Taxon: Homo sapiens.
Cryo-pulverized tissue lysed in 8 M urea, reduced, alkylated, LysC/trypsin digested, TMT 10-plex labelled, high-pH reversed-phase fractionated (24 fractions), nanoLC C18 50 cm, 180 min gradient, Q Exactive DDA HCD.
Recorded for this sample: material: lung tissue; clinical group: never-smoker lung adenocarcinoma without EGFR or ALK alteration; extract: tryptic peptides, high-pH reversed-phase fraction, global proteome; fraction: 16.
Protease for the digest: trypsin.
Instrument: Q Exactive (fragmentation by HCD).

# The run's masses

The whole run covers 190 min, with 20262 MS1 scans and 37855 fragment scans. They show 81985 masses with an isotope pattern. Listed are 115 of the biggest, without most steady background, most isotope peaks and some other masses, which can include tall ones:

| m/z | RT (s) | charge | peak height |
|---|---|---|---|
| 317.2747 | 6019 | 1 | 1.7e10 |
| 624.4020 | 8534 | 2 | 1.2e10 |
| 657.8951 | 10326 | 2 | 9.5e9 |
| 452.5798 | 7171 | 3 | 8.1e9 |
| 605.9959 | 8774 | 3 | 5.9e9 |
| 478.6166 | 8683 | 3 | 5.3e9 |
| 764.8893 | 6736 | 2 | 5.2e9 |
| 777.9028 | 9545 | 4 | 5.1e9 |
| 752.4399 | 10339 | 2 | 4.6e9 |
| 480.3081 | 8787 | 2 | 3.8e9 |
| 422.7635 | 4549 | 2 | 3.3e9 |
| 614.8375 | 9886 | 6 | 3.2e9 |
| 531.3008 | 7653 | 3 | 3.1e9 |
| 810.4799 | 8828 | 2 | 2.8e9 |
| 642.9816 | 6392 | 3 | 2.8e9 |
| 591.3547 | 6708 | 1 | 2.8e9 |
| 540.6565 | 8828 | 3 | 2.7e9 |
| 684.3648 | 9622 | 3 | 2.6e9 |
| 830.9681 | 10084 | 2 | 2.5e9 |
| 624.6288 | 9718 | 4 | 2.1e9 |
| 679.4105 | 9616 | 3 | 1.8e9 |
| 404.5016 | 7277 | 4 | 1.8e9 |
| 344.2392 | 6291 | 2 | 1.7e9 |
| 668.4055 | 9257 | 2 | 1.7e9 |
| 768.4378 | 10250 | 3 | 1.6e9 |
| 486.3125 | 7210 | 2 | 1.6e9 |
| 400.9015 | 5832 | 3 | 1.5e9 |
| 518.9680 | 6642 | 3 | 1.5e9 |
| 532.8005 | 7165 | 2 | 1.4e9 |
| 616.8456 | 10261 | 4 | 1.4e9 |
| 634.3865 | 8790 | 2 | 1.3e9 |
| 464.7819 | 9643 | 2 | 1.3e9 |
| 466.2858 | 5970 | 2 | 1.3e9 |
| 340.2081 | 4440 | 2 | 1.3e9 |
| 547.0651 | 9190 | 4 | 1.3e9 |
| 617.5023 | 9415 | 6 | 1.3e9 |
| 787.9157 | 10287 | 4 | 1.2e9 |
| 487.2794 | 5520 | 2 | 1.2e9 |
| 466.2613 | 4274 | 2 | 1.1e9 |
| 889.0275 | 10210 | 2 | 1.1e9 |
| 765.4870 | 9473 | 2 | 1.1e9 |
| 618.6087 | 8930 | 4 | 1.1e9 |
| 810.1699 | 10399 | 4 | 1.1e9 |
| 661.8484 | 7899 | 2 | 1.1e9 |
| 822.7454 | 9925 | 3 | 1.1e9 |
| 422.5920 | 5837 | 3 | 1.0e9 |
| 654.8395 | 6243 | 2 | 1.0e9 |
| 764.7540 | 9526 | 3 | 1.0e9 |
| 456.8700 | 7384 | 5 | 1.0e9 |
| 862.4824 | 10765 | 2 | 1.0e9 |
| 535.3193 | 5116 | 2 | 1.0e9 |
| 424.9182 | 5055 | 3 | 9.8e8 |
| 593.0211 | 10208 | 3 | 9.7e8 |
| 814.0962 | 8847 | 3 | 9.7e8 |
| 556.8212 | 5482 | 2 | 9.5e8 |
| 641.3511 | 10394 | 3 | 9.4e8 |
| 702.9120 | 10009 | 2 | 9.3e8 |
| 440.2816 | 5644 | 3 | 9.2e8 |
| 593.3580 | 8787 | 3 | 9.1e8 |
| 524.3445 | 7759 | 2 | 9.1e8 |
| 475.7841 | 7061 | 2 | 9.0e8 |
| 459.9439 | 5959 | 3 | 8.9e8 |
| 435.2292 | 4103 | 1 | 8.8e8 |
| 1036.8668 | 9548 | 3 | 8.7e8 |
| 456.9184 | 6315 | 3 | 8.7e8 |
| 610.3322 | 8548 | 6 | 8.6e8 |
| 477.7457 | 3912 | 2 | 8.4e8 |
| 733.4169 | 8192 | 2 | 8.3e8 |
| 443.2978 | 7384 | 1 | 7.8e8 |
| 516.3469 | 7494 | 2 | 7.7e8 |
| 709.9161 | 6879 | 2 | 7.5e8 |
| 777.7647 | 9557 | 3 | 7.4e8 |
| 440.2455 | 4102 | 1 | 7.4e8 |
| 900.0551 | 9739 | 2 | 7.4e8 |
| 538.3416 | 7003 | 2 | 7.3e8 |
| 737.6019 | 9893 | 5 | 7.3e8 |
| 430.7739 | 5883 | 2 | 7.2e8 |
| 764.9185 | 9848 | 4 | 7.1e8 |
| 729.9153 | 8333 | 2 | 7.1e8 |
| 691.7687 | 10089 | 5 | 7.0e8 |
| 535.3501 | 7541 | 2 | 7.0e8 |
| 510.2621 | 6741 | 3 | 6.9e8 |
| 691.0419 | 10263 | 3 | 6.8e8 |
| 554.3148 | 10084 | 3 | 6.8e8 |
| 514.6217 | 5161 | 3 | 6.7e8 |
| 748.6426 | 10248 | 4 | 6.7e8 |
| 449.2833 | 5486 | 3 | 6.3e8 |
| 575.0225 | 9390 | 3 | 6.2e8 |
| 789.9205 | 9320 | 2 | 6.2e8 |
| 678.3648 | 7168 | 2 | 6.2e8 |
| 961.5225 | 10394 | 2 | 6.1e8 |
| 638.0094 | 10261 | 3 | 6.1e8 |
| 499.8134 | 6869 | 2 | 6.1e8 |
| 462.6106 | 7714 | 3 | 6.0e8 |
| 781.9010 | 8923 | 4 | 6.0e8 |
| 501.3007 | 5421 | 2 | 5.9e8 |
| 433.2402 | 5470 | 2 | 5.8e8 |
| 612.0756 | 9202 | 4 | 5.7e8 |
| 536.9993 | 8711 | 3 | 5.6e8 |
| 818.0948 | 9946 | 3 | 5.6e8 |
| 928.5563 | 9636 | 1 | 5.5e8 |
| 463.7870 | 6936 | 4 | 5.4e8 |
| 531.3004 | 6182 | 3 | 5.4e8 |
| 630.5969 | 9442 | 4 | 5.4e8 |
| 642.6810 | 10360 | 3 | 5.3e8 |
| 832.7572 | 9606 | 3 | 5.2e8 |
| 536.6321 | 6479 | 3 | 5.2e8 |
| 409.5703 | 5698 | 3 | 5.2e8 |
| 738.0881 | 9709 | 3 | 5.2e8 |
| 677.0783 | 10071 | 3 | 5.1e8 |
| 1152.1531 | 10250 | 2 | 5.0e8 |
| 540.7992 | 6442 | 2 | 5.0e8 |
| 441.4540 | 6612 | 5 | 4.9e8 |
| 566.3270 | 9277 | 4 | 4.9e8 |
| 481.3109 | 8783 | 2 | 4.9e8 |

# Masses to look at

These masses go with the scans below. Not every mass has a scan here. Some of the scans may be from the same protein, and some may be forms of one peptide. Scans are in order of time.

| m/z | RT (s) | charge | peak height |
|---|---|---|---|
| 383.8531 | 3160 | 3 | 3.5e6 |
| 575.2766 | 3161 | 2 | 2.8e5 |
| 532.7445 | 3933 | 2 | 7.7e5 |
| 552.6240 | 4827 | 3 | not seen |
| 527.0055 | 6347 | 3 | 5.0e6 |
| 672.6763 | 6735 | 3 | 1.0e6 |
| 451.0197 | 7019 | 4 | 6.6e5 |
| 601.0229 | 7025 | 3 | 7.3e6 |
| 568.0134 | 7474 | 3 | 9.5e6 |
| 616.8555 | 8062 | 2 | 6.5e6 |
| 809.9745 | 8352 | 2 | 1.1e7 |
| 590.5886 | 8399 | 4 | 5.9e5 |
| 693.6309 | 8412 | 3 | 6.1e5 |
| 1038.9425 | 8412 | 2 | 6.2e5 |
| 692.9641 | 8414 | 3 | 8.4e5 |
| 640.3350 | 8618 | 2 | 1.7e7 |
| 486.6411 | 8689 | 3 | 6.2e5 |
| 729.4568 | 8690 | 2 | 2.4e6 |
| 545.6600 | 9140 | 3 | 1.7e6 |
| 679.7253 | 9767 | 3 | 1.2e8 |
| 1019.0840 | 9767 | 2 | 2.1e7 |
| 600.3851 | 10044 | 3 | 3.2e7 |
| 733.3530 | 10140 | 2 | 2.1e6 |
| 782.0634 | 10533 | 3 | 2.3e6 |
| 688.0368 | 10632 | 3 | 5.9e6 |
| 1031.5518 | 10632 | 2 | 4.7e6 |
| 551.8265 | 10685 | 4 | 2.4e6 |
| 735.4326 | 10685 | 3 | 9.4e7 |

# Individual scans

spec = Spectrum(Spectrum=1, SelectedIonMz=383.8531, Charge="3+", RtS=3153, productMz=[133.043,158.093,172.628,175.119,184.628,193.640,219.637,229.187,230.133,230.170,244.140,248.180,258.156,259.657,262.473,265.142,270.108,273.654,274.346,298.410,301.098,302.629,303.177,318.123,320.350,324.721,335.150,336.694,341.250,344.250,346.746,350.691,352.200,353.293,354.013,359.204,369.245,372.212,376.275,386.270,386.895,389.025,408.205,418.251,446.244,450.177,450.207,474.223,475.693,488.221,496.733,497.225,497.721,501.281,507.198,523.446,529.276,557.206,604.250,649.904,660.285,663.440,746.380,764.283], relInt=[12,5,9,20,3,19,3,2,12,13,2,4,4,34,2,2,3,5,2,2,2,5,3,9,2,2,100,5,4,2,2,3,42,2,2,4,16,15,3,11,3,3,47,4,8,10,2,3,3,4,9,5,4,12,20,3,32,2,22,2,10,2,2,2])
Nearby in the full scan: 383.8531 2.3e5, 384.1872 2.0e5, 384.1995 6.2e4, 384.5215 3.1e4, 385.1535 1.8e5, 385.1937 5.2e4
Ions assigned: 175.119 y_1+, 335.150 y_2+, 450.177 y_3+, 507.198 y_4+, 604.250 y_5+, 302.629 y_5++, 764.283 y_6+, 386.270 b_1+, 193.640 b_1++, 273.654 b_2++, 350.691 b_4++, 408.205 b_5++, 488.221 b_6++, 158.093 y_1-NH3+, 318.123 y_2-NH3+, 529.276 b_2-NH3+, 265.142 b_2-NH3++, 270.108 int. PGD, 133.043 immonium C(cam), 230.170 intact tag
Best match: [+229.1629]-RC[+57.0215]PGDC[+57.0215]R
Confidence: 0.99
Other possibilities: nothing close

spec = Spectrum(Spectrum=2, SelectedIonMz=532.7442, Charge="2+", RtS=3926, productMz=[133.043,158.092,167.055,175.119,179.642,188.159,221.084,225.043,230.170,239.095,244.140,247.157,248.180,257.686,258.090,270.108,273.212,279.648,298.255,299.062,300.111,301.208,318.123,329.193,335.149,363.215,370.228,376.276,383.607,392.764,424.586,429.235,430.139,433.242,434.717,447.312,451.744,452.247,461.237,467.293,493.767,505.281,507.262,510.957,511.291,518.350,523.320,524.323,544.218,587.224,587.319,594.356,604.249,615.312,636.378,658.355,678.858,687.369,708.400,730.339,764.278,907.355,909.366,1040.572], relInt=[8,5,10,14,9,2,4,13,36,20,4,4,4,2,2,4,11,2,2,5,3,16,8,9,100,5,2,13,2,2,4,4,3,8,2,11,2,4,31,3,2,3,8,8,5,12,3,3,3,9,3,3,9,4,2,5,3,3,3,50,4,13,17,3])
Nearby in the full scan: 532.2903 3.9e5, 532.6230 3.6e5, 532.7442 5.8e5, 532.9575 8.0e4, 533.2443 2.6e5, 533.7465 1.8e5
Ions assigned: 175.119 y_1+, 335.149 y_2+, 604.249 y_5+, 764.278 y_6+, 301.208 b_1+, 461.237 b_2+, 615.312 b_4+, 730.339 b_5+, 158.092 y_1-NH3+, 318.123 y_2-NH3+, 587.224 y_5-NH3+, 273.212 a_1+, 433.242 a_2+, 587.319 a_4+, 258.090 int. C[+57.0215]P, 270.108 int. PGD, 430.139 int. C[+57.0215]PGD, 133.043 immonium C(cam), 230.170 intact tag
Best match: [+229.1629]-AC[+57.0215]PGDC[+57.0215]R
Confidence: 0.98
Other possibilities: nothing close

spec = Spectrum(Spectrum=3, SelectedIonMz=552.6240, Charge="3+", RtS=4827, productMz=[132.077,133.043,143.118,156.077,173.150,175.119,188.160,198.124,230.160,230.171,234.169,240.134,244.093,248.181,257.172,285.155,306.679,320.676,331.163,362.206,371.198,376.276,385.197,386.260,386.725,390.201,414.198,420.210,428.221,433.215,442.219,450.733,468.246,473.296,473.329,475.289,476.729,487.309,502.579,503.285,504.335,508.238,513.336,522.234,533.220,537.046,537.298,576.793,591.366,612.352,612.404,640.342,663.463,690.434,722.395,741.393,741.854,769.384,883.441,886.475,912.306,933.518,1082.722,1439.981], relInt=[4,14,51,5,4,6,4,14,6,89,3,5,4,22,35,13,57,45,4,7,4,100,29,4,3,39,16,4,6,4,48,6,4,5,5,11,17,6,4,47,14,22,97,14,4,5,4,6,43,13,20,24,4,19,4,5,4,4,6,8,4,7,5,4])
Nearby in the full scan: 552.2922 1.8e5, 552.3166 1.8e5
Ions assigned: 376.276 y_1+, 513.336 y_2+, 257.172 y_2++, 612.404 y_3+, 386.725 y_4++, 886.475 y_5+, 576.793 y_7++, 390.201 b_1+, 503.285 b_2+, 640.342 b_3+, 320.676 b_3++, 769.384 b_4+, 385.197 b_4++, 442.219 b_5++, 522.234 b_6++, 433.215 b_5-H2O++, 362.206 a_1+, 475.289 a_2+, 612.352 a_3+, 741.393 a_4+, 244.093 int. EN, 133.043 immonium C(cam), 230.171 intact tag
Best match: [+229.1629]-C[+57.0215]LHENC[+57.0215]VHK[+229.1629] at M+1
Confidence: 0.99
Other possibilities: nothing close

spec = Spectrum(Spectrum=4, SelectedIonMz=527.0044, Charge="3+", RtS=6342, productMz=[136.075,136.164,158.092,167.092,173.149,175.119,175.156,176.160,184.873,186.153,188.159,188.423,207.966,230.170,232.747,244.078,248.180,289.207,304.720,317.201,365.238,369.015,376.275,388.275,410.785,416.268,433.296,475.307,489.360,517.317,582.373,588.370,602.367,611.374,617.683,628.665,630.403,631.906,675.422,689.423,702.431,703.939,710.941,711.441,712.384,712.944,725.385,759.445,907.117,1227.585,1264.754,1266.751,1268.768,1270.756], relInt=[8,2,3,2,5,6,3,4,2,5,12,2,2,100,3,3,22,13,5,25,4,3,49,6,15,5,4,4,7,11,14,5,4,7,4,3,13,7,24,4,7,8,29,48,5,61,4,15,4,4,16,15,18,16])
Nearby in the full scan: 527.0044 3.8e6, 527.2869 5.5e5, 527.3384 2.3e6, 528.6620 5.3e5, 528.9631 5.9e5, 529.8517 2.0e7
Ions assigned: 376.275 y_1+, 410.785 y_3++, 475.307 y_4++, 582.373 y_6++, 631.906 y_7++, 317.201 b_1+, 416.268 b_2+, 517.317 b_3+, 630.403 b_4+, 759.445 b_5+, 602.367 b_7++, 289.207 a_1+, 388.275 a_2+, 230.170 intact tag
Best match: [+229.1629]-SVTLESK[+229.1629]K[+229.1629]
Confidence: 0.98
Other possibilities: nothing close

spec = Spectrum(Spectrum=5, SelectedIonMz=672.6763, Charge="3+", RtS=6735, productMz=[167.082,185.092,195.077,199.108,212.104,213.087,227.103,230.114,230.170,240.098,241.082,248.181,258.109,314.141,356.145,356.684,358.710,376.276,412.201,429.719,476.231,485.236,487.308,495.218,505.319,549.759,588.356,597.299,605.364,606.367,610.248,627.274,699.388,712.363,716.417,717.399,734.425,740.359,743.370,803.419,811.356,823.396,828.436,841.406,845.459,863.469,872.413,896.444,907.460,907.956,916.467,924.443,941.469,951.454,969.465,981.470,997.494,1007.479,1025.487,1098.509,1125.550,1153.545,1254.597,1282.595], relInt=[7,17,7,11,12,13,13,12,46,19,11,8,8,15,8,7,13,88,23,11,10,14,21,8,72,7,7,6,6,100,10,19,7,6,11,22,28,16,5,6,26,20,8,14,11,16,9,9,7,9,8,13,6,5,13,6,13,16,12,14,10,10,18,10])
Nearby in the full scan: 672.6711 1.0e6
Ions assigned: 376.276 y_1+, 505.319 y_2+, 606.367 y_3+, 734.425 y_4+, 863.469 y_5+, 803.419 y_11++, 916.467 y_13++, 185.092 b_2+, 811.356 b_7+, 924.443 b_8+, 1025.487 b_9+, 1153.545 b_10+, 1282.595 b_11+, 487.308 y_2-H2O+, 588.356 y_3-H2O+, 716.417 y_4-H2O+, 717.399 y_4-NH3+, 358.710 y_4-H2O++, 845.459 y_5-H2O+, 907.460 y_13-H2O++, 907.956 y_13-NH3++, 167.082 b_2-H2O+, 1007.479 b_9-H2O+, 896.444 a_8+, 997.494 a_9+, 1125.550 a_10+, 1254.597 a_11+, 199.108 int. PE-CO, 212.104 int. TQ-H2O, 227.103 int. PE, 230.114 int. TQ, 240.098 int. QE-H2O, 258.109 int. QE, 356.145 int. PEE, 627.274 int. PEERD, 740.359 int. PEERDL, 230.170 intact tag
Best match: [+42.0106]-AAPEERDLTQEQTEK[+229.1629]
Confidence: 0.99
Other possibilities: nothing close

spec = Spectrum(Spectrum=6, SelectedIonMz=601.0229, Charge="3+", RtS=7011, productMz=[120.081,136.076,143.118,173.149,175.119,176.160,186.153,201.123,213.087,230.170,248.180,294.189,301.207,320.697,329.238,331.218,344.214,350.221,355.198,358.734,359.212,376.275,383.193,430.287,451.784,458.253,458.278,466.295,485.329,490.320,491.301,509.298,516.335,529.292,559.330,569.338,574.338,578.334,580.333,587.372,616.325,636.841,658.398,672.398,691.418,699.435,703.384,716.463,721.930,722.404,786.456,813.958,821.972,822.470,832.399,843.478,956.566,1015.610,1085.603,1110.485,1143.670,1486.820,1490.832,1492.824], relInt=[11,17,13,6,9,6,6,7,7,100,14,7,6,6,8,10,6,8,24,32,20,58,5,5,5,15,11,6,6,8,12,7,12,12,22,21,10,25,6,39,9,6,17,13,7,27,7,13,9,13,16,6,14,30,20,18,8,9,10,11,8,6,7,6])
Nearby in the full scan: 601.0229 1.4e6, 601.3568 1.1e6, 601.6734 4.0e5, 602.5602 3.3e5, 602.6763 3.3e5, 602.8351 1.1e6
Ions assigned: 376.275 y_1+, 716.463 y_4+, 358.734 y_4++, 1015.610 y_7+, 1143.670 y_8+, 672.398 y_10++, 721.930 y_11++, 359.212 b_1+, 458.278 b_2+, 559.330 b_3+, 658.398 b_4+, 786.456 b_5+, 843.478 b_6+, 956.566 b_7+, 1085.603 b_8+, 699.435 y_4-NH3+, 350.221 y_4-NH3++, 331.218 a_1+, 430.287 a_2+, 230.170 intact tag
Best match: [+229.1629]-EVTVQGLEPSRK[+229.1629]
Confidence: 0.99
Other possibilities: nothing close
Looks chimeric with: [+229.1629]-NNASTDYDLSDK[+229.1629], 3+, precursor 600.97. Ions: 458.253 b_2+, 491.301 y_2+, 529.292 b_3+, 578.334 y_3+, 616.325 b_4+, 691.418 y_4+, 832.399 b_6+, 1110.485 b_8+

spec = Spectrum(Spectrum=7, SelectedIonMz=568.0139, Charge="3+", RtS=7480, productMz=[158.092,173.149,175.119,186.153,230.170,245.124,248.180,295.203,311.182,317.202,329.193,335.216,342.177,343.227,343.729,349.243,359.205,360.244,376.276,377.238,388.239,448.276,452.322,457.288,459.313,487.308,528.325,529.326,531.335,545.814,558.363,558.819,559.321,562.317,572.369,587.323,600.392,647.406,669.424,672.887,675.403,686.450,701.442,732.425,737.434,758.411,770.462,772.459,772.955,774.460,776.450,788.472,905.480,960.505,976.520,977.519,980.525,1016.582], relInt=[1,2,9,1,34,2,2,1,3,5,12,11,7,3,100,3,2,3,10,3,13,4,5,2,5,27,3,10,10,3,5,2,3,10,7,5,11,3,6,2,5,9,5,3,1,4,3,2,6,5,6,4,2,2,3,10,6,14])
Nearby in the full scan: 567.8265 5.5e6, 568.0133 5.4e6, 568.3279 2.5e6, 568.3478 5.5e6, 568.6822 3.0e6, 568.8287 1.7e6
Ions assigned: 376.276 y_1+, 295.203 y_3++, 686.450 y_4+, 343.729 y_4++, 317.202 b_1+, 388.239 b_2+, 487.308 b_3+, 600.392 b_4+, 701.442 b_5+, 788.472 b_6+, 1016.582 b_8+, 572.369 y_3-NH3+, 669.424 y_4-NH3+, 335.216 y_4-NH3++, 770.462 b_6-H2O+, 360.244 a_2+, 459.313 a_3+, 311.182 int. PGR, 230.170 intact tag
Best match: [+229.1629]-SAVITSLDPGRK[+229.1629]
Confidence: 0.99
Other possibilities: nothing close

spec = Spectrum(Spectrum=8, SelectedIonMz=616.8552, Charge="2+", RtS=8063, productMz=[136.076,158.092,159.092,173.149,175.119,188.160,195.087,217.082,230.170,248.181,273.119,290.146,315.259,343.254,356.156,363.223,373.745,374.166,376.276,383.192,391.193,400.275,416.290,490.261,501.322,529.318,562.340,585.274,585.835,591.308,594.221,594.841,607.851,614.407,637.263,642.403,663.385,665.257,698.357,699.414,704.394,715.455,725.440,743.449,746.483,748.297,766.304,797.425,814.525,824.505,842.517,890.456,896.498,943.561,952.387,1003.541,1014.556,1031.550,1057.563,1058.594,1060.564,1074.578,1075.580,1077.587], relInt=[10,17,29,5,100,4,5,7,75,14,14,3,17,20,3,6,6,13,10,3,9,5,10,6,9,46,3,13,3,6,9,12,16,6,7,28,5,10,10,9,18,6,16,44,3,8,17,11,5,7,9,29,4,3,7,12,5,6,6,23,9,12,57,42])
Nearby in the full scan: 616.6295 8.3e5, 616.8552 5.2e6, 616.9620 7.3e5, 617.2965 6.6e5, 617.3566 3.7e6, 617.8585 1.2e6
Ions assigned: 175.119 y_1+, 290.146 y_2+, 391.193 y_3+, 490.261 y_4+, 591.308 y_5+, 704.394 y_6+, 890.456 y_8+, 343.254 b_1+, 400.275 b_2+, 529.318 b_3+, 642.403 b_4+, 743.449 b_5+, 842.517 b_6+, 943.561 b_7+, 1058.594 b_8+, 158.092 y_1-NH3+, 273.119 y_2-NH3+, 374.166 y_3-NH3+, 725.440 b_5-H2O+, 824.505 b_6-H2O+, 315.259 a_1+, 501.322 a_3+, 614.407 a_4+, 715.455 a_5+, 814.525 a_6+, 607.851 prec-H2O++, 217.082 int. TD, 230.170 intact tag
Best match: [+229.1629]-LGELTVTDR
Confidence: 0.99
Other possibilities: nothing close

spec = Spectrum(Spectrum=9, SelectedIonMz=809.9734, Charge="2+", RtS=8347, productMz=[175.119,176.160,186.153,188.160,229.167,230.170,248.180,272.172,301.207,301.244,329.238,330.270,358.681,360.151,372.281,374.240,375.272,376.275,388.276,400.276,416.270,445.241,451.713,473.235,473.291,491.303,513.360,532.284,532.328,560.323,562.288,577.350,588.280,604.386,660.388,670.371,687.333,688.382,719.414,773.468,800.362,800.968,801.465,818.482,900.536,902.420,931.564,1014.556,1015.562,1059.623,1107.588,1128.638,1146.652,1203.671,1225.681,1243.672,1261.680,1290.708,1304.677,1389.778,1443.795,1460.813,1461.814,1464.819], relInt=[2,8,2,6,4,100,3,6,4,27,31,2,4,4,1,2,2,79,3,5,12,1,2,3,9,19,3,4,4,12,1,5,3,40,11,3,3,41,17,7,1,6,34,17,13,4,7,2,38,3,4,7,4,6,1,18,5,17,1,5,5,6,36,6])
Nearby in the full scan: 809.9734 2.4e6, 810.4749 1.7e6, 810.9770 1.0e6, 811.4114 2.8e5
Ions assigned: 376.275 y_1+, 491.303 y_2+, 604.386 y_3+, 719.414 y_4+, 818.482 y_5+, 931.564 y_6+, 1059.623 y_7+, 1146.652 y_8+, 1203.671 y_9+, 1290.708 y_10+, 329.238 b_1+, 416.270 b_2+, 473.291 b_3+, 560.323 b_4+, 688.382 b_5+, 801.465 b_6+, 900.536 b_7+, 1015.562 b_8+, 1128.638 b_9+, 1243.672 b_10+, 670.371 b_5-H2O+, 301.244 a_1+, 388.276 a_2+, 532.328 a_4+, 660.388 a_5+, 773.468 a_6+, 800.968 prec-H2O++, 360.151 int. SGSQ, 230.170 intact tag
Best match: [+229.1629]-VSGSQIVDIDK[+229.1629]
Confidence: 0.99
Other possibilities: nothing close

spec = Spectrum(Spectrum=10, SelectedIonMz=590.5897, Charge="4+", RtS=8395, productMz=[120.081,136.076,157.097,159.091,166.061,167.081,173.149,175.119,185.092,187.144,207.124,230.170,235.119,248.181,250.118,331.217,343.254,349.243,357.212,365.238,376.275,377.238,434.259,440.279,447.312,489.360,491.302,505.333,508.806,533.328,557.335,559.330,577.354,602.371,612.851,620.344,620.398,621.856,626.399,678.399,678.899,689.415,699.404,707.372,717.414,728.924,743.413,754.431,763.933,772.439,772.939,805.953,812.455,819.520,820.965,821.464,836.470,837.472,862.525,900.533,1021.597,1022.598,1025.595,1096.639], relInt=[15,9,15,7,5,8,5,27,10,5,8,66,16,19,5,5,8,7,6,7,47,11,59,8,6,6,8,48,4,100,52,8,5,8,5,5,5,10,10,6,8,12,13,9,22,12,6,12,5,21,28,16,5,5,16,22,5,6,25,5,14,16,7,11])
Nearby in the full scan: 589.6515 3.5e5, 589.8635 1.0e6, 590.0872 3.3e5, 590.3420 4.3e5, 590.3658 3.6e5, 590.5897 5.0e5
Ions assigned: 175.119 y_1+, 626.399 y_5+, 440.279 y_7++, 508.806 y_8++, 557.335 y_9++, 621.856 y_10++, 678.399 y_11++, 728.924 y_12++, 772.439 y_13++, 820.965 y_14++, 377.238 b_1+, 434.259 b_2+, 533.328 b_3+, 717.414 b_5+, 862.525 y_7-NH3+, 1096.639 y_9-NH3+, 612.851 y_10-H2O++, 812.455 y_14-NH3++, 699.404 b_5-H2O+, 349.243 a_1+, 505.333 a_3+, 689.415 a_5+, 157.097 int. GV, 167.081 int. PS-H2O, 185.092 int. PS, 207.124 int. PH-CO, 235.119 int. PH, 120.081 immonium F, 230.170 intact tag, 678.899 y_11++ 13C, 772.939 y_13++ 13C, 821.464 y_14++ 13C
Best match: [+229.1629]-FGVPSPSTLEPHPRPLLQR at M+2
Confidence: 0.99
Other possibilities: nothing close

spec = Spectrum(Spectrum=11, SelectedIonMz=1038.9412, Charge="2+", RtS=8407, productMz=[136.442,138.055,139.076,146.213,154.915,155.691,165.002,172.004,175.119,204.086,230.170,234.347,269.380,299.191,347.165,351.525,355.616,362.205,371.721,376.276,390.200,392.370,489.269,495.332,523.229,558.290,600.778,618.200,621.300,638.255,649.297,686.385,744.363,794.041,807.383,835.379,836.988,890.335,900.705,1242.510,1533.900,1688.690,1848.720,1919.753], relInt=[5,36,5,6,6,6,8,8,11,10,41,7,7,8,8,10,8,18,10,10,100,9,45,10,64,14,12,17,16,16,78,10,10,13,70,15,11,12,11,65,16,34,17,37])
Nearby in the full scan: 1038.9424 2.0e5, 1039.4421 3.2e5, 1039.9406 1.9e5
Ions assigned: 175.119 y_1+, 523.229 y_4+, 638.255 y_5+, 1242.510 y_11+, 390.200 b_1+, 489.269 b_2+, 649.297 b_3+, 835.379 b_4+, 362.205 a_1+, 621.300 a_3+, 807.383 a_4+, 230.170 intact tag
Best match: [+229.1629]-C[+57.0215]VC[+57.0215]WPGYTGEDC[+57.0215]STR
Confidence: 0.99
Other possibilities: nothing close

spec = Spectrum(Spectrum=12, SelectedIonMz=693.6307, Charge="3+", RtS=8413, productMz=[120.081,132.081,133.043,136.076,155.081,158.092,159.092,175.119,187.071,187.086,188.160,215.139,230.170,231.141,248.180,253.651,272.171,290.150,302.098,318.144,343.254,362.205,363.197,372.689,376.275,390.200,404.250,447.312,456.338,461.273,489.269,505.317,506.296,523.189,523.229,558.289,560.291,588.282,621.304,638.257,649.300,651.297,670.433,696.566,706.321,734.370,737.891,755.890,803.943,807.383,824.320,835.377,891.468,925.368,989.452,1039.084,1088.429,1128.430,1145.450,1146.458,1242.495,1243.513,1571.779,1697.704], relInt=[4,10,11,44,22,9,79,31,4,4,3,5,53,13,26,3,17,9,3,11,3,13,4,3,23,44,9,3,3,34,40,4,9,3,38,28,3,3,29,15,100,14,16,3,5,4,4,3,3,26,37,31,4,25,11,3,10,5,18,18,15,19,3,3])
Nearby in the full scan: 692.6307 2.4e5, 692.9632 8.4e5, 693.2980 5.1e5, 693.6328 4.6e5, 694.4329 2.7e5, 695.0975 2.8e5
Ions assigned: 175.119 y_1+, 363.197 y_3+, 523.229 y_4+, 638.257 y_5+, 824.320 y_7+, 925.368 y_8+, 1088.429 y_9+, 1145.450 y_10+, 1242.495 y_11+, 390.200 b_1+, 489.269 b_2+, 649.300 b_3+, 835.377 b_4+, 989.452 b_6+, 158.092 y_1-NH3+, 1128.430 y_10-NH3+, 362.205 a_1+, 461.273 a_2+, 621.304 a_3+, 807.383 a_4+, 155.081 int. PG, 187.071 int. GE, 302.098 int. GED, 318.144 int. PGY, 133.043 immonium C(cam), 136.076 immonium Y, 159.092 immonium W, 230.170 intact tag, 1146.458 y_10+ 13C
Best match: [+229.1629]-C[+57.0215]VC[+57.0215]WPGYTGEDC[+57.0215]STR at M+2
Confidence: 0.99
Other possibilities: nothing close

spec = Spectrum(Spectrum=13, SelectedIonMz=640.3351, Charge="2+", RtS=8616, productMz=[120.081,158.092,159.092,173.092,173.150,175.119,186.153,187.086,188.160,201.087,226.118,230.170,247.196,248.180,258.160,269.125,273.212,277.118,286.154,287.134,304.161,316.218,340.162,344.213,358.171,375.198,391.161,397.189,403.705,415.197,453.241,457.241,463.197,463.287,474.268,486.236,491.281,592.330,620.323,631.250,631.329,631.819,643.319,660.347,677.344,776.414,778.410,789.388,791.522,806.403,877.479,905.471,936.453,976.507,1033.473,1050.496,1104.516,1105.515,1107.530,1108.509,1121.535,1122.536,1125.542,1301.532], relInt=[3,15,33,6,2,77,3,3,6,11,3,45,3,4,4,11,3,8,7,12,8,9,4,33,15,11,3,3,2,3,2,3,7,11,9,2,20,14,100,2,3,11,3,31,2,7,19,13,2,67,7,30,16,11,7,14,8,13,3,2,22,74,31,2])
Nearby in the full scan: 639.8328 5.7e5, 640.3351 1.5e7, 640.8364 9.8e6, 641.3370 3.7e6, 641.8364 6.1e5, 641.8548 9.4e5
Ions assigned: 175.119 y_1+, 304.161 y_2+, 375.198 y_3+, 474.268 y_4+, 660.347 y_5+, 789.388 y_6+, 936.453 y_7+, 344.213 b_1+, 491.281 b_2+, 620.323 b_3+, 806.403 b_4+, 905.471 b_5+, 976.507 b_6+, 158.092 y_1-NH3+, 286.154 y_2-H2O+, 287.134 y_2-NH3+, 358.171 y_3-NH3+, 457.241 y_4-NH3+, 643.319 y_5-NH3+, 316.218 a_1+, 463.287 a_2+, 592.330 a_3+, 778.410 a_4+, 877.479 a_5+, 631.329 prec-H2O++, 631.819 prec-NH3++, 173.092 int. AE-CO, 201.087 int. AE, 277.118 int. FE, 397.189 int. EWV-H2O, 415.197 int. EWV, 463.197 int. FEW, 486.236 int. EWVA, 120.081 immonium F, 159.092 immonium W, 230.170 intact tag
Best match: [+229.1629]-NFEWVAER
Confidence: 0.99
Other possibilities: nothing close

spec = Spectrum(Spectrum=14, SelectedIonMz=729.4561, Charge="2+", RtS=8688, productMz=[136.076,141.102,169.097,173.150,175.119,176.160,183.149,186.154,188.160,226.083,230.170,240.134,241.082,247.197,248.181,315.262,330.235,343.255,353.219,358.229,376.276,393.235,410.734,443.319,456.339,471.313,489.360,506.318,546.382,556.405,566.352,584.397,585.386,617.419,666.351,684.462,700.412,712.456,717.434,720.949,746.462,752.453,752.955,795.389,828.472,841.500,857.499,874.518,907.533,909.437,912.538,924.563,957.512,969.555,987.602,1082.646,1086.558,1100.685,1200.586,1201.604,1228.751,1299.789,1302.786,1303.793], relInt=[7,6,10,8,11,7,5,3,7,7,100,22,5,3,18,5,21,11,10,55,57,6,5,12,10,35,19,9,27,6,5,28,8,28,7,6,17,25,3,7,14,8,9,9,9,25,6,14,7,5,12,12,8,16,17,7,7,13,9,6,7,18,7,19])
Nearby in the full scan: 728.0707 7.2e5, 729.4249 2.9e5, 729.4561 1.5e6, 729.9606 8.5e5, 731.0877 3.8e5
Ions assigned: 376.276 y_1+, 489.360 y_2+, 546.382 y_3+, 617.419 y_4+, 746.462 y_5+, 874.518 y_6+, 987.602 y_7+, 1100.685 y_8+, 358.229 b_1+, 471.313 b_2+, 584.397 b_3+, 712.456 b_4+, 841.500 b_5+, 912.538 b_6+, 969.555 b_7+, 1082.646 b_8+, 857.499 y_6-NH3+, 330.235 a_1+, 443.319 a_2+, 556.405 a_3+, 684.462 a_4+, 720.949 prec-NH3++, 230.170 intact tag
Best match: [+229.1629]-QLLQEAGIK[+229.1629]
Confidence: 0.99
Other possibilities: nothing close

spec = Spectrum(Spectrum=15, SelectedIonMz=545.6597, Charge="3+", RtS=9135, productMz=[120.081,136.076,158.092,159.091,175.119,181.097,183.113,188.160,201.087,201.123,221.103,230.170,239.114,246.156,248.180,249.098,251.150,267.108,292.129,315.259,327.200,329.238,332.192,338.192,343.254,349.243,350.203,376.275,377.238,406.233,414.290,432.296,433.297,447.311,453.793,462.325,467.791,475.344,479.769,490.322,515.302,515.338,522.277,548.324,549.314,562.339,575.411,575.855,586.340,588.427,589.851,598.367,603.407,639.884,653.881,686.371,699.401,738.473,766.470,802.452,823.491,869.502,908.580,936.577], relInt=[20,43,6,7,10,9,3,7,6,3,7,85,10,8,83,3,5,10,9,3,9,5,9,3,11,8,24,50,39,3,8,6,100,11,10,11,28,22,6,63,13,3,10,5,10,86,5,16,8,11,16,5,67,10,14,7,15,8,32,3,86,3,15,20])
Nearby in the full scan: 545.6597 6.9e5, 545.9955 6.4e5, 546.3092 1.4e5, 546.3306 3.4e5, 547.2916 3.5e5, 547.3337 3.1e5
Ions assigned: 376.275 y_1+, 433.297 y_2+, 562.339 y_3+, 699.401 y_4+, 350.203 y_4++, 869.502 y_6+, 377.238 b_1+, 490.322 b_2+, 603.407 b_3+, 766.470 b_4+, 823.491 b_5+, 936.577 b_6+, 349.243 a_1+, 462.325 a_2+, 575.411 a_3+, 738.473 a_4+, 908.580 a_6+, 239.114 int. HE-CO, 249.098 int. HE-H2O, 251.150 int. LH, 267.108 int. HE, 120.081 immonium F, 136.076 immonium Y, 230.170 intact tag
Best match: [+229.1629]-FLLYGLHEGK[+229.1629]
Confidence: 0.99
Other possibilities: nothing close

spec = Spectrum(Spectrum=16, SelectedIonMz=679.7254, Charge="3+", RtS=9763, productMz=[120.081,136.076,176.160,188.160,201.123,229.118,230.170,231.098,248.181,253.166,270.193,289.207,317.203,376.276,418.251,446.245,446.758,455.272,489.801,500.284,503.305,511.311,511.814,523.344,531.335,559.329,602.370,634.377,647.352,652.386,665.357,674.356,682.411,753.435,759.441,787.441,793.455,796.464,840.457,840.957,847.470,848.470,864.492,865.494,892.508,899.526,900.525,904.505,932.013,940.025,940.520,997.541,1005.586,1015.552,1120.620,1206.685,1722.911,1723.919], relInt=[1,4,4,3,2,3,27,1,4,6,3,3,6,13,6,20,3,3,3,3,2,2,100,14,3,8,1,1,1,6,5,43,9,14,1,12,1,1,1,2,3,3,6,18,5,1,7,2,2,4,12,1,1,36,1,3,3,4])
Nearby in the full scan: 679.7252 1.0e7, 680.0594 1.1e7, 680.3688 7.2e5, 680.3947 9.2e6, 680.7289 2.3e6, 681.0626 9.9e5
Ions assigned: 376.276 y_1+, 523.344 y_2+, 652.386 y_3+, 753.435 y_4+, 455.272 y_5++, 511.814 y_6++, 682.411 y_9++, 796.464 y_11++, 317.203 b_1+, 446.245 b_2+, 559.329 b_3+, 674.356 b_4+, 787.441 b_5+, 900.525 b_6+, 1015.552 b_7+, 634.377 y_3-H2O+, 892.508 y_5-NH3+, 446.758 y_5-NH3++, 1005.586 y_6-NH3+, 503.305 y_6-NH3++, 1120.620 y_7-NH3+, 997.541 b_7-H2O+, 289.207 a_1+, 418.251 a_2+, 531.335 a_3+, 759.441 a_5+, 201.123 int. ID-CO, 229.118 int. ID, 231.098 int. TE, 270.193 int. IR, 500.284 int. IRTE, 120.081 immonium F, 230.170 intact tag
Best match: [+229.1629]-SEIDLLDIRTEFK[+229.1629]
Confidence: 0.99
Other possibilities: nothing close

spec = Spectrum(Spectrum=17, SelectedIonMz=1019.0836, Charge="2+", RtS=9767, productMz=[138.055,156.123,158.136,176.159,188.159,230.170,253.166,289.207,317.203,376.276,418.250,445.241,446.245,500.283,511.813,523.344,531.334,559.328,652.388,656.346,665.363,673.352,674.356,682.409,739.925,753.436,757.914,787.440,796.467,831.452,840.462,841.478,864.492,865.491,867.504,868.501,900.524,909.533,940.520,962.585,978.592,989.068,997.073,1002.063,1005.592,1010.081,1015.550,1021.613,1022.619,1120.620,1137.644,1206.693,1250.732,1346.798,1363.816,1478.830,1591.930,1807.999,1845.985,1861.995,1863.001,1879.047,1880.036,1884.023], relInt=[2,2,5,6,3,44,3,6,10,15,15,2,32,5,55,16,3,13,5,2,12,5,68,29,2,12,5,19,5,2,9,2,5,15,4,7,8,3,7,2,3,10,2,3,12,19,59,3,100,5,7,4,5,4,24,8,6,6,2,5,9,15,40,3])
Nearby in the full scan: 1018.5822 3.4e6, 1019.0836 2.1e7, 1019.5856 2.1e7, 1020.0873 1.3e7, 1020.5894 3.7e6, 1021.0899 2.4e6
The same neutral mass as scan 16, in a different charge state and at about the same time. The peaks in common include scan 16's b_7+, y_1+, y_2+, y_3+, y_4+, y_6++, y_9++ and y_11++.
Ions assigned: 376.276 y_1+, 523.344 y_2+, 652.388 y_3+, 753.436 y_4+, 909.533 y_5+, 1022.619 y_6+, 511.813 y_6++, 1137.644 y_7+, 1250.732 y_8+, 1363.816 y_9+, 682.409 y_9++, 1478.830 y_10+, 739.925 y_10++, 1591.930 y_11+, 796.467 y_11++, 317.203 b_1+, 446.245 b_2+, 559.328 b_3+, 674.356 b_4+, 787.440 b_5+, 900.524 b_6+, 1015.550 b_7+, 757.914 b_11++, 831.452 b_12++, 1005.592 y_6-NH3+, 1120.620 y_7-NH3+, 1346.798 y_9-NH3+, 656.346 b_4-H2O+, 289.207 a_1+, 418.250 a_2+, 531.334 a_3+, 1010.081 prec-H2O++, 500.283 int. IRTE, 230.170 intact tag
Best match: [+229.1629]-SEIDLLDIRTEFK[+229.1629]
Confidence: 0.99
Other possibilities: nothing close

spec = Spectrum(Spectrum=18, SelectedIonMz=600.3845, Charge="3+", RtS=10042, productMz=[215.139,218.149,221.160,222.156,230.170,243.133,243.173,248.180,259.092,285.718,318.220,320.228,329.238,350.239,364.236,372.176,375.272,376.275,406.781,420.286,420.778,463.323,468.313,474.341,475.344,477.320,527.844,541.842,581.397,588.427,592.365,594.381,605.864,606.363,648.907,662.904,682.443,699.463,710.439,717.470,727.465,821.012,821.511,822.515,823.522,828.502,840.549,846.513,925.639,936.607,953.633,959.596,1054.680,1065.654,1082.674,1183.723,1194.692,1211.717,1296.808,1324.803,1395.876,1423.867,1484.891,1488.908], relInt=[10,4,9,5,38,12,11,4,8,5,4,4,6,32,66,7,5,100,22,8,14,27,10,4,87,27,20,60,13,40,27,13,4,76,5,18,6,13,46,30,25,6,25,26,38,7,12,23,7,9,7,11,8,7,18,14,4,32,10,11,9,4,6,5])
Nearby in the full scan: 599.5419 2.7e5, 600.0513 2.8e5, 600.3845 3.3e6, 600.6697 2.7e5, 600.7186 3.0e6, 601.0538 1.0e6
Ions assigned: 376.275 y_1+, 475.344 y_2+, 588.427 y_3+, 717.470 y_4+, 846.513 y_5+, 959.596 y_6+, 329.238 b_1+, 243.173 b_2++, 727.465 b_4+, 364.236 b_4++, 840.549 b_5+, 420.778 b_5++, 953.633 b_6+, 477.320 b_6++, 1082.674 b_7+, 541.842 b_7++, 1211.717 b_8+, 606.363 b_8++, 1324.803 b_9+, 662.904 b_9++, 1423.867 b_10+, 699.463 y_4-H2O+, 828.502 y_5-H2O+, 527.844 y_7-H2O++, 592.365 y_8-H2O++, 648.907 y_9-H2O++, 468.313 b_2-NH3+, 581.397 b_3-NH3+, 710.439 b_4-NH3+, 823.522 b_5-NH3+, 936.607 b_6-NH3+, 1065.654 b_7-NH3+, 1194.692 b_8-NH3+, 925.639 a_6+, 1054.680 a_7+, 1183.723 a_8+, 1296.808 a_9+, 1395.876 a_10+, 594.381 prec-H2O+++, 215.139 int. LE-CO, 243.133 int. LE, 259.092 int. EE, 372.176 int. LEE, 230.170 intact tag
Best match: [+229.1629]-VRLEILEELVK[+229.1629]
Confidence: 0.99
Other possibilities: nothing close

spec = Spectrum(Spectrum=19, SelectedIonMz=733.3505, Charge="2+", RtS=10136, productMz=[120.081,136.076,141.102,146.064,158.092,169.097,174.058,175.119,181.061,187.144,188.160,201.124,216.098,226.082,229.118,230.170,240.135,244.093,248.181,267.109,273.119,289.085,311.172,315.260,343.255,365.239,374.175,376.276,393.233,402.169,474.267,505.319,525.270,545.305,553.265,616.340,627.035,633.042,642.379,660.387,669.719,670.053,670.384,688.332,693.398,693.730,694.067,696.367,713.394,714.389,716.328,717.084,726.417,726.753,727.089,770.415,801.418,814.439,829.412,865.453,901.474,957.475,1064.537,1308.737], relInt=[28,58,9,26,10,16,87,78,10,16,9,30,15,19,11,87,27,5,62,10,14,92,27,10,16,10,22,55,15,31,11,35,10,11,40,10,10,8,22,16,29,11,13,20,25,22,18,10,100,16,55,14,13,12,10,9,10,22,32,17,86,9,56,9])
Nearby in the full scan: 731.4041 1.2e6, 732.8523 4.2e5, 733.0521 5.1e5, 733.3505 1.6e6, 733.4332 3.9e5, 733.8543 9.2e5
Ions assigned: 175.119 y_1+, 474.267 y_4+, 545.305 y_5+, 616.340 y_6+, 713.394 y_7+, 814.439 y_8+, 901.474 y_9+, 1064.537 y_10+, 174.058 b_1+, 289.085 b_2+, 402.169 b_3+, 158.092 y_1-NH3+, 273.119 y_2-NH3+, 696.367 y_7-NH3+, 146.064 a_1+, 374.175 a_3+, 141.102 int. PA-CO, 169.097 int. PA, 201.124 int. DL-CO, 229.118 int. DL, 240.135 int. PAA, 311.172 int. PAAA, 136.076 immonium Y
Best match: [+42.0106]-MDLYSTPAAALDR
Confidence: 0.99
Other possibilities: nothing close

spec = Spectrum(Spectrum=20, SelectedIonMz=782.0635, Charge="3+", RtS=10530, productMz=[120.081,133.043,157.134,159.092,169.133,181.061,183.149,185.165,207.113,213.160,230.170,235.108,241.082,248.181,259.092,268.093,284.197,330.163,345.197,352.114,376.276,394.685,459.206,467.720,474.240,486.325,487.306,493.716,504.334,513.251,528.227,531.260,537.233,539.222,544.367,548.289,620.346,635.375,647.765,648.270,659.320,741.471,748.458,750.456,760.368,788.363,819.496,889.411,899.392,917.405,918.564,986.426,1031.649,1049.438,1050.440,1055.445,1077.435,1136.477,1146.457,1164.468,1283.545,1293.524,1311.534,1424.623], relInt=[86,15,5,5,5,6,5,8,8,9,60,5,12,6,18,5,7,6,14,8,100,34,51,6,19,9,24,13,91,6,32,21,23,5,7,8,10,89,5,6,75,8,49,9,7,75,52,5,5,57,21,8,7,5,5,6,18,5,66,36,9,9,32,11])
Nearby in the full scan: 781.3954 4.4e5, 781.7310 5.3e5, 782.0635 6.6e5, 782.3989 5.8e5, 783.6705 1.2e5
Ions assigned: 376.276 y_1+, 504.334 y_2+, 635.375 y_3+, 748.458 y_4+, 819.496 y_5+, 918.564 y_6+, 1031.649 y_7+, 345.197 b_1+, 474.240 b_2+, 531.260 b_3+, 659.320 b_4+, 788.363 b_5+, 917.405 b_6+, 1077.435 b_7+, 1164.468 b_8+, 1311.534 b_9+, 1424.623 b_10+, 486.325 y_2-H2O+, 487.306 y_2-NH3+, 513.251 b_3-H2O+, 899.392 b_6-H2O+, 1146.457 b_8-H2O+, 1293.524 b_9-H2O+, 760.368 a_5+, 889.411 a_6+, 1049.438 a_7+, 1136.477 a_8+, 1283.545 a_9+, 185.165 int. LV-CO, 207.113 int. SF-CO, 213.160 int. LV, 235.108 int. SF, 241.082 int. EE-H2O, 259.092 int. EE, 284.197 int. LVA, 120.081 immonium F, 133.043 immonium C(cam), 230.170 intact tag, 1050.440 a_7+ 13C
Best match: [+229.1629]-DEGQEEC[+57.0215]SFLVALMQK[+229.1629] at M+2
Confidence: 0.99
Other possibilities: nothing close

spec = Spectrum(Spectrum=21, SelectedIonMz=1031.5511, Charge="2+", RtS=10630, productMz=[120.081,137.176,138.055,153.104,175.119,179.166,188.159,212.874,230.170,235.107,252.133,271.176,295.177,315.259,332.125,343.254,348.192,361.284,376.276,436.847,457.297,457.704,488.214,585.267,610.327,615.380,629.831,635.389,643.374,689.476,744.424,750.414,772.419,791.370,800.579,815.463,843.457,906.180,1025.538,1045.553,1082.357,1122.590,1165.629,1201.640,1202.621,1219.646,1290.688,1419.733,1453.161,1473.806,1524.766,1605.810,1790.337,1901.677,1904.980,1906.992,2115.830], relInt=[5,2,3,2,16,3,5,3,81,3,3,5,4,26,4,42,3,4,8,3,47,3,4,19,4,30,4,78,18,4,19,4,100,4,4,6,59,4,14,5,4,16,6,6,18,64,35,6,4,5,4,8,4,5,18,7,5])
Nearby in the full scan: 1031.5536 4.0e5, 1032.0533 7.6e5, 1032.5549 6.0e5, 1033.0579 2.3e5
Ions assigned: 175.119 y_1+, 635.389 y_5+, 750.414 y_6+, 1025.538 y_9+, 1122.590 y_10+, 1219.646 y_11+, 610.327 y_11++, 1290.688 y_12+, 1419.733 y_13+, 1605.810 y_14+, 343.254 b_1+, 457.297 b_2+, 643.374 b_3+, 772.419 b_4+, 843.457 b_5+, 1165.629 b_9+, 271.176 y_2-NH3+, 1201.640 y_11-H2O+, 1202.621 y_11-NH3+, 315.259 a_1+, 615.380 a_3+, 744.424 a_4+, 815.463 a_5+, 235.107 int. SF, 252.133 int. PPG, 348.192 int. SFL, 488.214 int. PGAFD, 585.267 int. PPGAFD, 120.081 immonium F, 230.170 intact tag
Best match: [+229.1629]-LNWEAPPGAFDSFLLR
Confidence: 0.99
Other possibilities: nothing close

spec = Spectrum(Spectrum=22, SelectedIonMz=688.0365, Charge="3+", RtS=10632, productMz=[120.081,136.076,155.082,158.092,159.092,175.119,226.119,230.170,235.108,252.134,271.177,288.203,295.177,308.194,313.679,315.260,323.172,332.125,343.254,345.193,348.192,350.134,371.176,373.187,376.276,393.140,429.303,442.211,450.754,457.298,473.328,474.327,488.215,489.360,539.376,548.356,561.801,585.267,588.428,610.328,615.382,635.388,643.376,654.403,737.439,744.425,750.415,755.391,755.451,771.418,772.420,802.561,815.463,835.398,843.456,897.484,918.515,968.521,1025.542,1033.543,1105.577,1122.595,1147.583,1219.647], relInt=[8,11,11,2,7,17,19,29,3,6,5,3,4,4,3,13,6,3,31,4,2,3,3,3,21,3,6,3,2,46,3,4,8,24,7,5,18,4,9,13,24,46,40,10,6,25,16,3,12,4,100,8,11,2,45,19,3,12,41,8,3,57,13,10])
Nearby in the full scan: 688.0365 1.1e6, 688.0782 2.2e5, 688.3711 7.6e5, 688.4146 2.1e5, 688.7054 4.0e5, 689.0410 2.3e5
Same neutral mass as scan 21, in a different charge state and at about the same time. The peaks in common include that scan's b_5+, y_1+, y_5+, y_6+, y_9+, y_10+, y_11+ and y_11++.
Ions assigned: 175.119 y_1+, 288.203 y_2+, 548.356 y_4+, 635.388 y_5+, 750.415 y_6+, 897.484 y_7+, 968.521 y_8+, 1025.542 y_9+, 1122.595 y_10+, 561.801 y_10++, 1219.647 y_11+, 610.328 y_11++, 343.254 b_1+, 457.298 b_2+, 643.376 b_3+, 772.420 b_4+, 843.456 b_5+, 158.092 y_1-NH3+, 271.177 y_2-NH3+, 1105.577 y_10-NH3+, 755.391 b_4-NH3+, 315.260 a_1+, 429.303 a_2+, 615.382 a_3+, 744.425 a_4+, 815.463 a_5+, 155.082 int. PG, 226.119 int. PGA, 235.108 int. SF, 252.134 int. PPG, 323.172 int. APPG, 332.125 int. FDS-H2O, 348.192 int. SFL, 350.134 int. FDS, 373.187 int. PGAF, 488.215 int. PGAFD, 585.267 int. PPGAFD, 120.081 immonium F, 159.092 immonium W, 230.170 intact tag
Best match: [+229.1629]-LNWEAPPGAFDSFLLR
Confidence: 0.99
Other possibilities: nothing close

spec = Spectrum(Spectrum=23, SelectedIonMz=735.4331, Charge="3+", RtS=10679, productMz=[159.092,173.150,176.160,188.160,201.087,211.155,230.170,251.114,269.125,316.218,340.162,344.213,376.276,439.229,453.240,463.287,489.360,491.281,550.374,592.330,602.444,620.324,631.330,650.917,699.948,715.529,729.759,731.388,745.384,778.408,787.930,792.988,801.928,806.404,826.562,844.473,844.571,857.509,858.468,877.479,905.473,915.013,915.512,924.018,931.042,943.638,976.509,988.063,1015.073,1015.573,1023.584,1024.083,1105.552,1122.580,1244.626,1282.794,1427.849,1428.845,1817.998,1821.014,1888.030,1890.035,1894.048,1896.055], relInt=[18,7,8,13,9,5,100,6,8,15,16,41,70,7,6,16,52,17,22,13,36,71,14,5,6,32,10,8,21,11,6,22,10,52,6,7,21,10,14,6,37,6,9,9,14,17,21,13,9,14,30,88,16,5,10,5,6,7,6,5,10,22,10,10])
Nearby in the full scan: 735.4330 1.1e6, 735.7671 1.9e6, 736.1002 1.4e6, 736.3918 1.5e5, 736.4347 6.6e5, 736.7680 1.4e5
Against scan 13, the neutral mass is about 924.62 Da heavier. Shared peaks include that scan's b_1+, b_2+, b_3+, b_4+, b_5+ and b_6+.
Ions assigned: 376.276 y_1+, 489.360 y_2+, 602.444 y_3+, 715.529 y_4+, 844.571 y_5+, 943.638 y_6+, 550.374 y_7++, 699.948 y_10++, 792.988 y_11++, 857.509 y_12++, 931.042 y_13++, 344.213 b_1+, 491.281 b_2+, 620.324 b_3+, 806.404 b_4+, 905.473 b_5+, 976.509 b_6+, 1105.552 b_7+, 631.330 b_8++, 745.384 b_10++, 801.928 b_11++, 858.468 b_12++, 915.013 b_13++, 826.562 y_5-H2O+, 1282.794 y_9-NH3+, 1244.626 b_8-NH3+, 316.218 a_1+, 463.287 a_2+, 592.330 a_3+, 778.408 a_4+, 877.479 a_5+, 729.759 prec-NH3+++, 201.087 int. AE, 159.092 immonium W, 230.170 intact tag, 915.512 b_13++ 13C
Best match: [+229.1629]-NFEWVAERVELLLK[+229.1629]
Confidence: 0.99
Other possibilities: nothing close

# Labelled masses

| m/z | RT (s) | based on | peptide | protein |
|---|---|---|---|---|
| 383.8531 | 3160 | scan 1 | [+229.1629]-RC[+57.0215]PGDC[+57.0215]R | TNXB |
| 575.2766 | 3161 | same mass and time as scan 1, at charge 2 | [+229.1629]-RC[+57.0215]PGDC[+57.0215]R | TNXB |
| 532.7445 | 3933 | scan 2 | [+229.1629]-AC[+57.0215]PGDC[+57.0215]R | TNXB |
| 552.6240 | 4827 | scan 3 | [+229.1629]-C[+57.0215]LHENC[+57.0215]VHK[+229.1629] at M+1 | OAS3 |
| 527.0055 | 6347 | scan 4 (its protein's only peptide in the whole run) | [+229.1629]-SVTLESK[+229.1629]K[+229.1629] | MRPS9 (rests on one peptide) |
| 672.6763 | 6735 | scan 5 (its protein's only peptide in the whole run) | [+42.0106]-AAPEERDLTQEQTEK[+229.1629] | FAF2 (rests on one peptide) |
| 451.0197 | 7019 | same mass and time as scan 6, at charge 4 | [+229.1629]-EVTVQGLEPSRK[+229.1629] | TNXB |
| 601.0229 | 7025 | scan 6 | [+229.1629]-EVTVQGLEPSRK[+229.1629] | TNXB |
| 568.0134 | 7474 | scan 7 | [+229.1629]-SAVITSLDPGRK[+229.1629] | TNXB |
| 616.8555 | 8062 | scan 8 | [+229.1629]-LGELTVTDR | TNXB |
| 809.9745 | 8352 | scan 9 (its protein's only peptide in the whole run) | [+229.1629]-VSGSQIVDIDK[+229.1629] | GABARAPL2 (rests on one peptide) |
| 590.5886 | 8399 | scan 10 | [+229.1629]-FGVPSPSTLEPHPRPLLQR at M+2 | TNXB (or a close relative) |
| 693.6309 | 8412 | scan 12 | [+229.1629]-C[+57.0215]VC[+57.0215]WPGYTGEDC[+57.0215]STR at M+2 | TNXB |
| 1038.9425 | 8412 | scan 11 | [+229.1629]-C[+57.0215]VC[+57.0215]WPGYTGEDC[+57.0215]STR | TNXB |
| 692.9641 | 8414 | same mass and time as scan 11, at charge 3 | [+229.1629]-C[+57.0215]VC[+57.0215]WPGYTGEDC[+57.0215]STR | TNXB |
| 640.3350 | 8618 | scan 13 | [+229.1629]-NFEWVAER | PAICS |
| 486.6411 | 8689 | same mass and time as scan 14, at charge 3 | [+229.1629]-QLLQEAGIK[+229.1629] | PAICS |
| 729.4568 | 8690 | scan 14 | [+229.1629]-QLLQEAGIK[+229.1629] | PAICS |
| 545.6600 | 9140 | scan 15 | [+229.1629]-FLLYGLHEGK[+229.1629] | TNXB (or a close relative) |
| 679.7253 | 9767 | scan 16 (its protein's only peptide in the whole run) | [+229.1629]-SEIDLLDIRTEFK[+229.1629] | ANXA3 (rests on one peptide) |
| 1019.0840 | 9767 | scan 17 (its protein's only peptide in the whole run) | [+229.1629]-SEIDLLDIRTEFK[+229.1629] | ANXA3 (rests on one peptide) |
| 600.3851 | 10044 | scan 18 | [+229.1629]-VRLEILEELVK[+229.1629] | TNXB |
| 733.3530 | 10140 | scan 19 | [+42.0106]-MDLYSTPAAALDR | OAS3 |
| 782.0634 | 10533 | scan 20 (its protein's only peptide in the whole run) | [+229.1629]-DEGQEEC[+57.0215]SFLVALMQK[+229.1629] at M+2 | CAPN9 (rests on one peptide) |
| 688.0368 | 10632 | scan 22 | [+229.1629]-LNWEAPPGAFDSFLLR | TNXB (or a close relative) |
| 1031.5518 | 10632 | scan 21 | [+229.1629]-LNWEAPPGAFDSFLLR | TNXB (or a close relative) |
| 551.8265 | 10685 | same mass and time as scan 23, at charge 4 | [+229.1629]-NFEWVAERVELLLK[+229.1629] | PAICS |
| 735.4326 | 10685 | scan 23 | [+229.1629]-NFEWVAERVELLLK[+229.1629] | PAICS |

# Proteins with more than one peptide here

- Scans 1, 2, 6, 7, 8, 10, 11, 12, 15, 18, 21 and 22: 10 peptides of Tenascin-X (TNXB, P22105). These scans cover residues 105-115, 357-371, 496-502, 527-533, 1065-1073, 1114-1125, 3407-3418, 3622-3631 and 3673-3707 of its 4244 residues. 3 of the peptides could also come from a close relative.
- Scans 3 and 19: 2 peptides of 2'-5'-oligoadenylate synthase 3 (OAS3, Q9Y6K5). These scans cover residues 1-13 and 444-452 of its 1087 residues.
- Scans 13, 14 and 23: 3 peptides of Bifunctional phosphoribosylaminoimidazole carboxylase/phosphoribosylaminoimidazole succinocarboxamide synthetase (PAICS, P22234). These scans cover residues 66-74 and 248-261 of its 425 residues.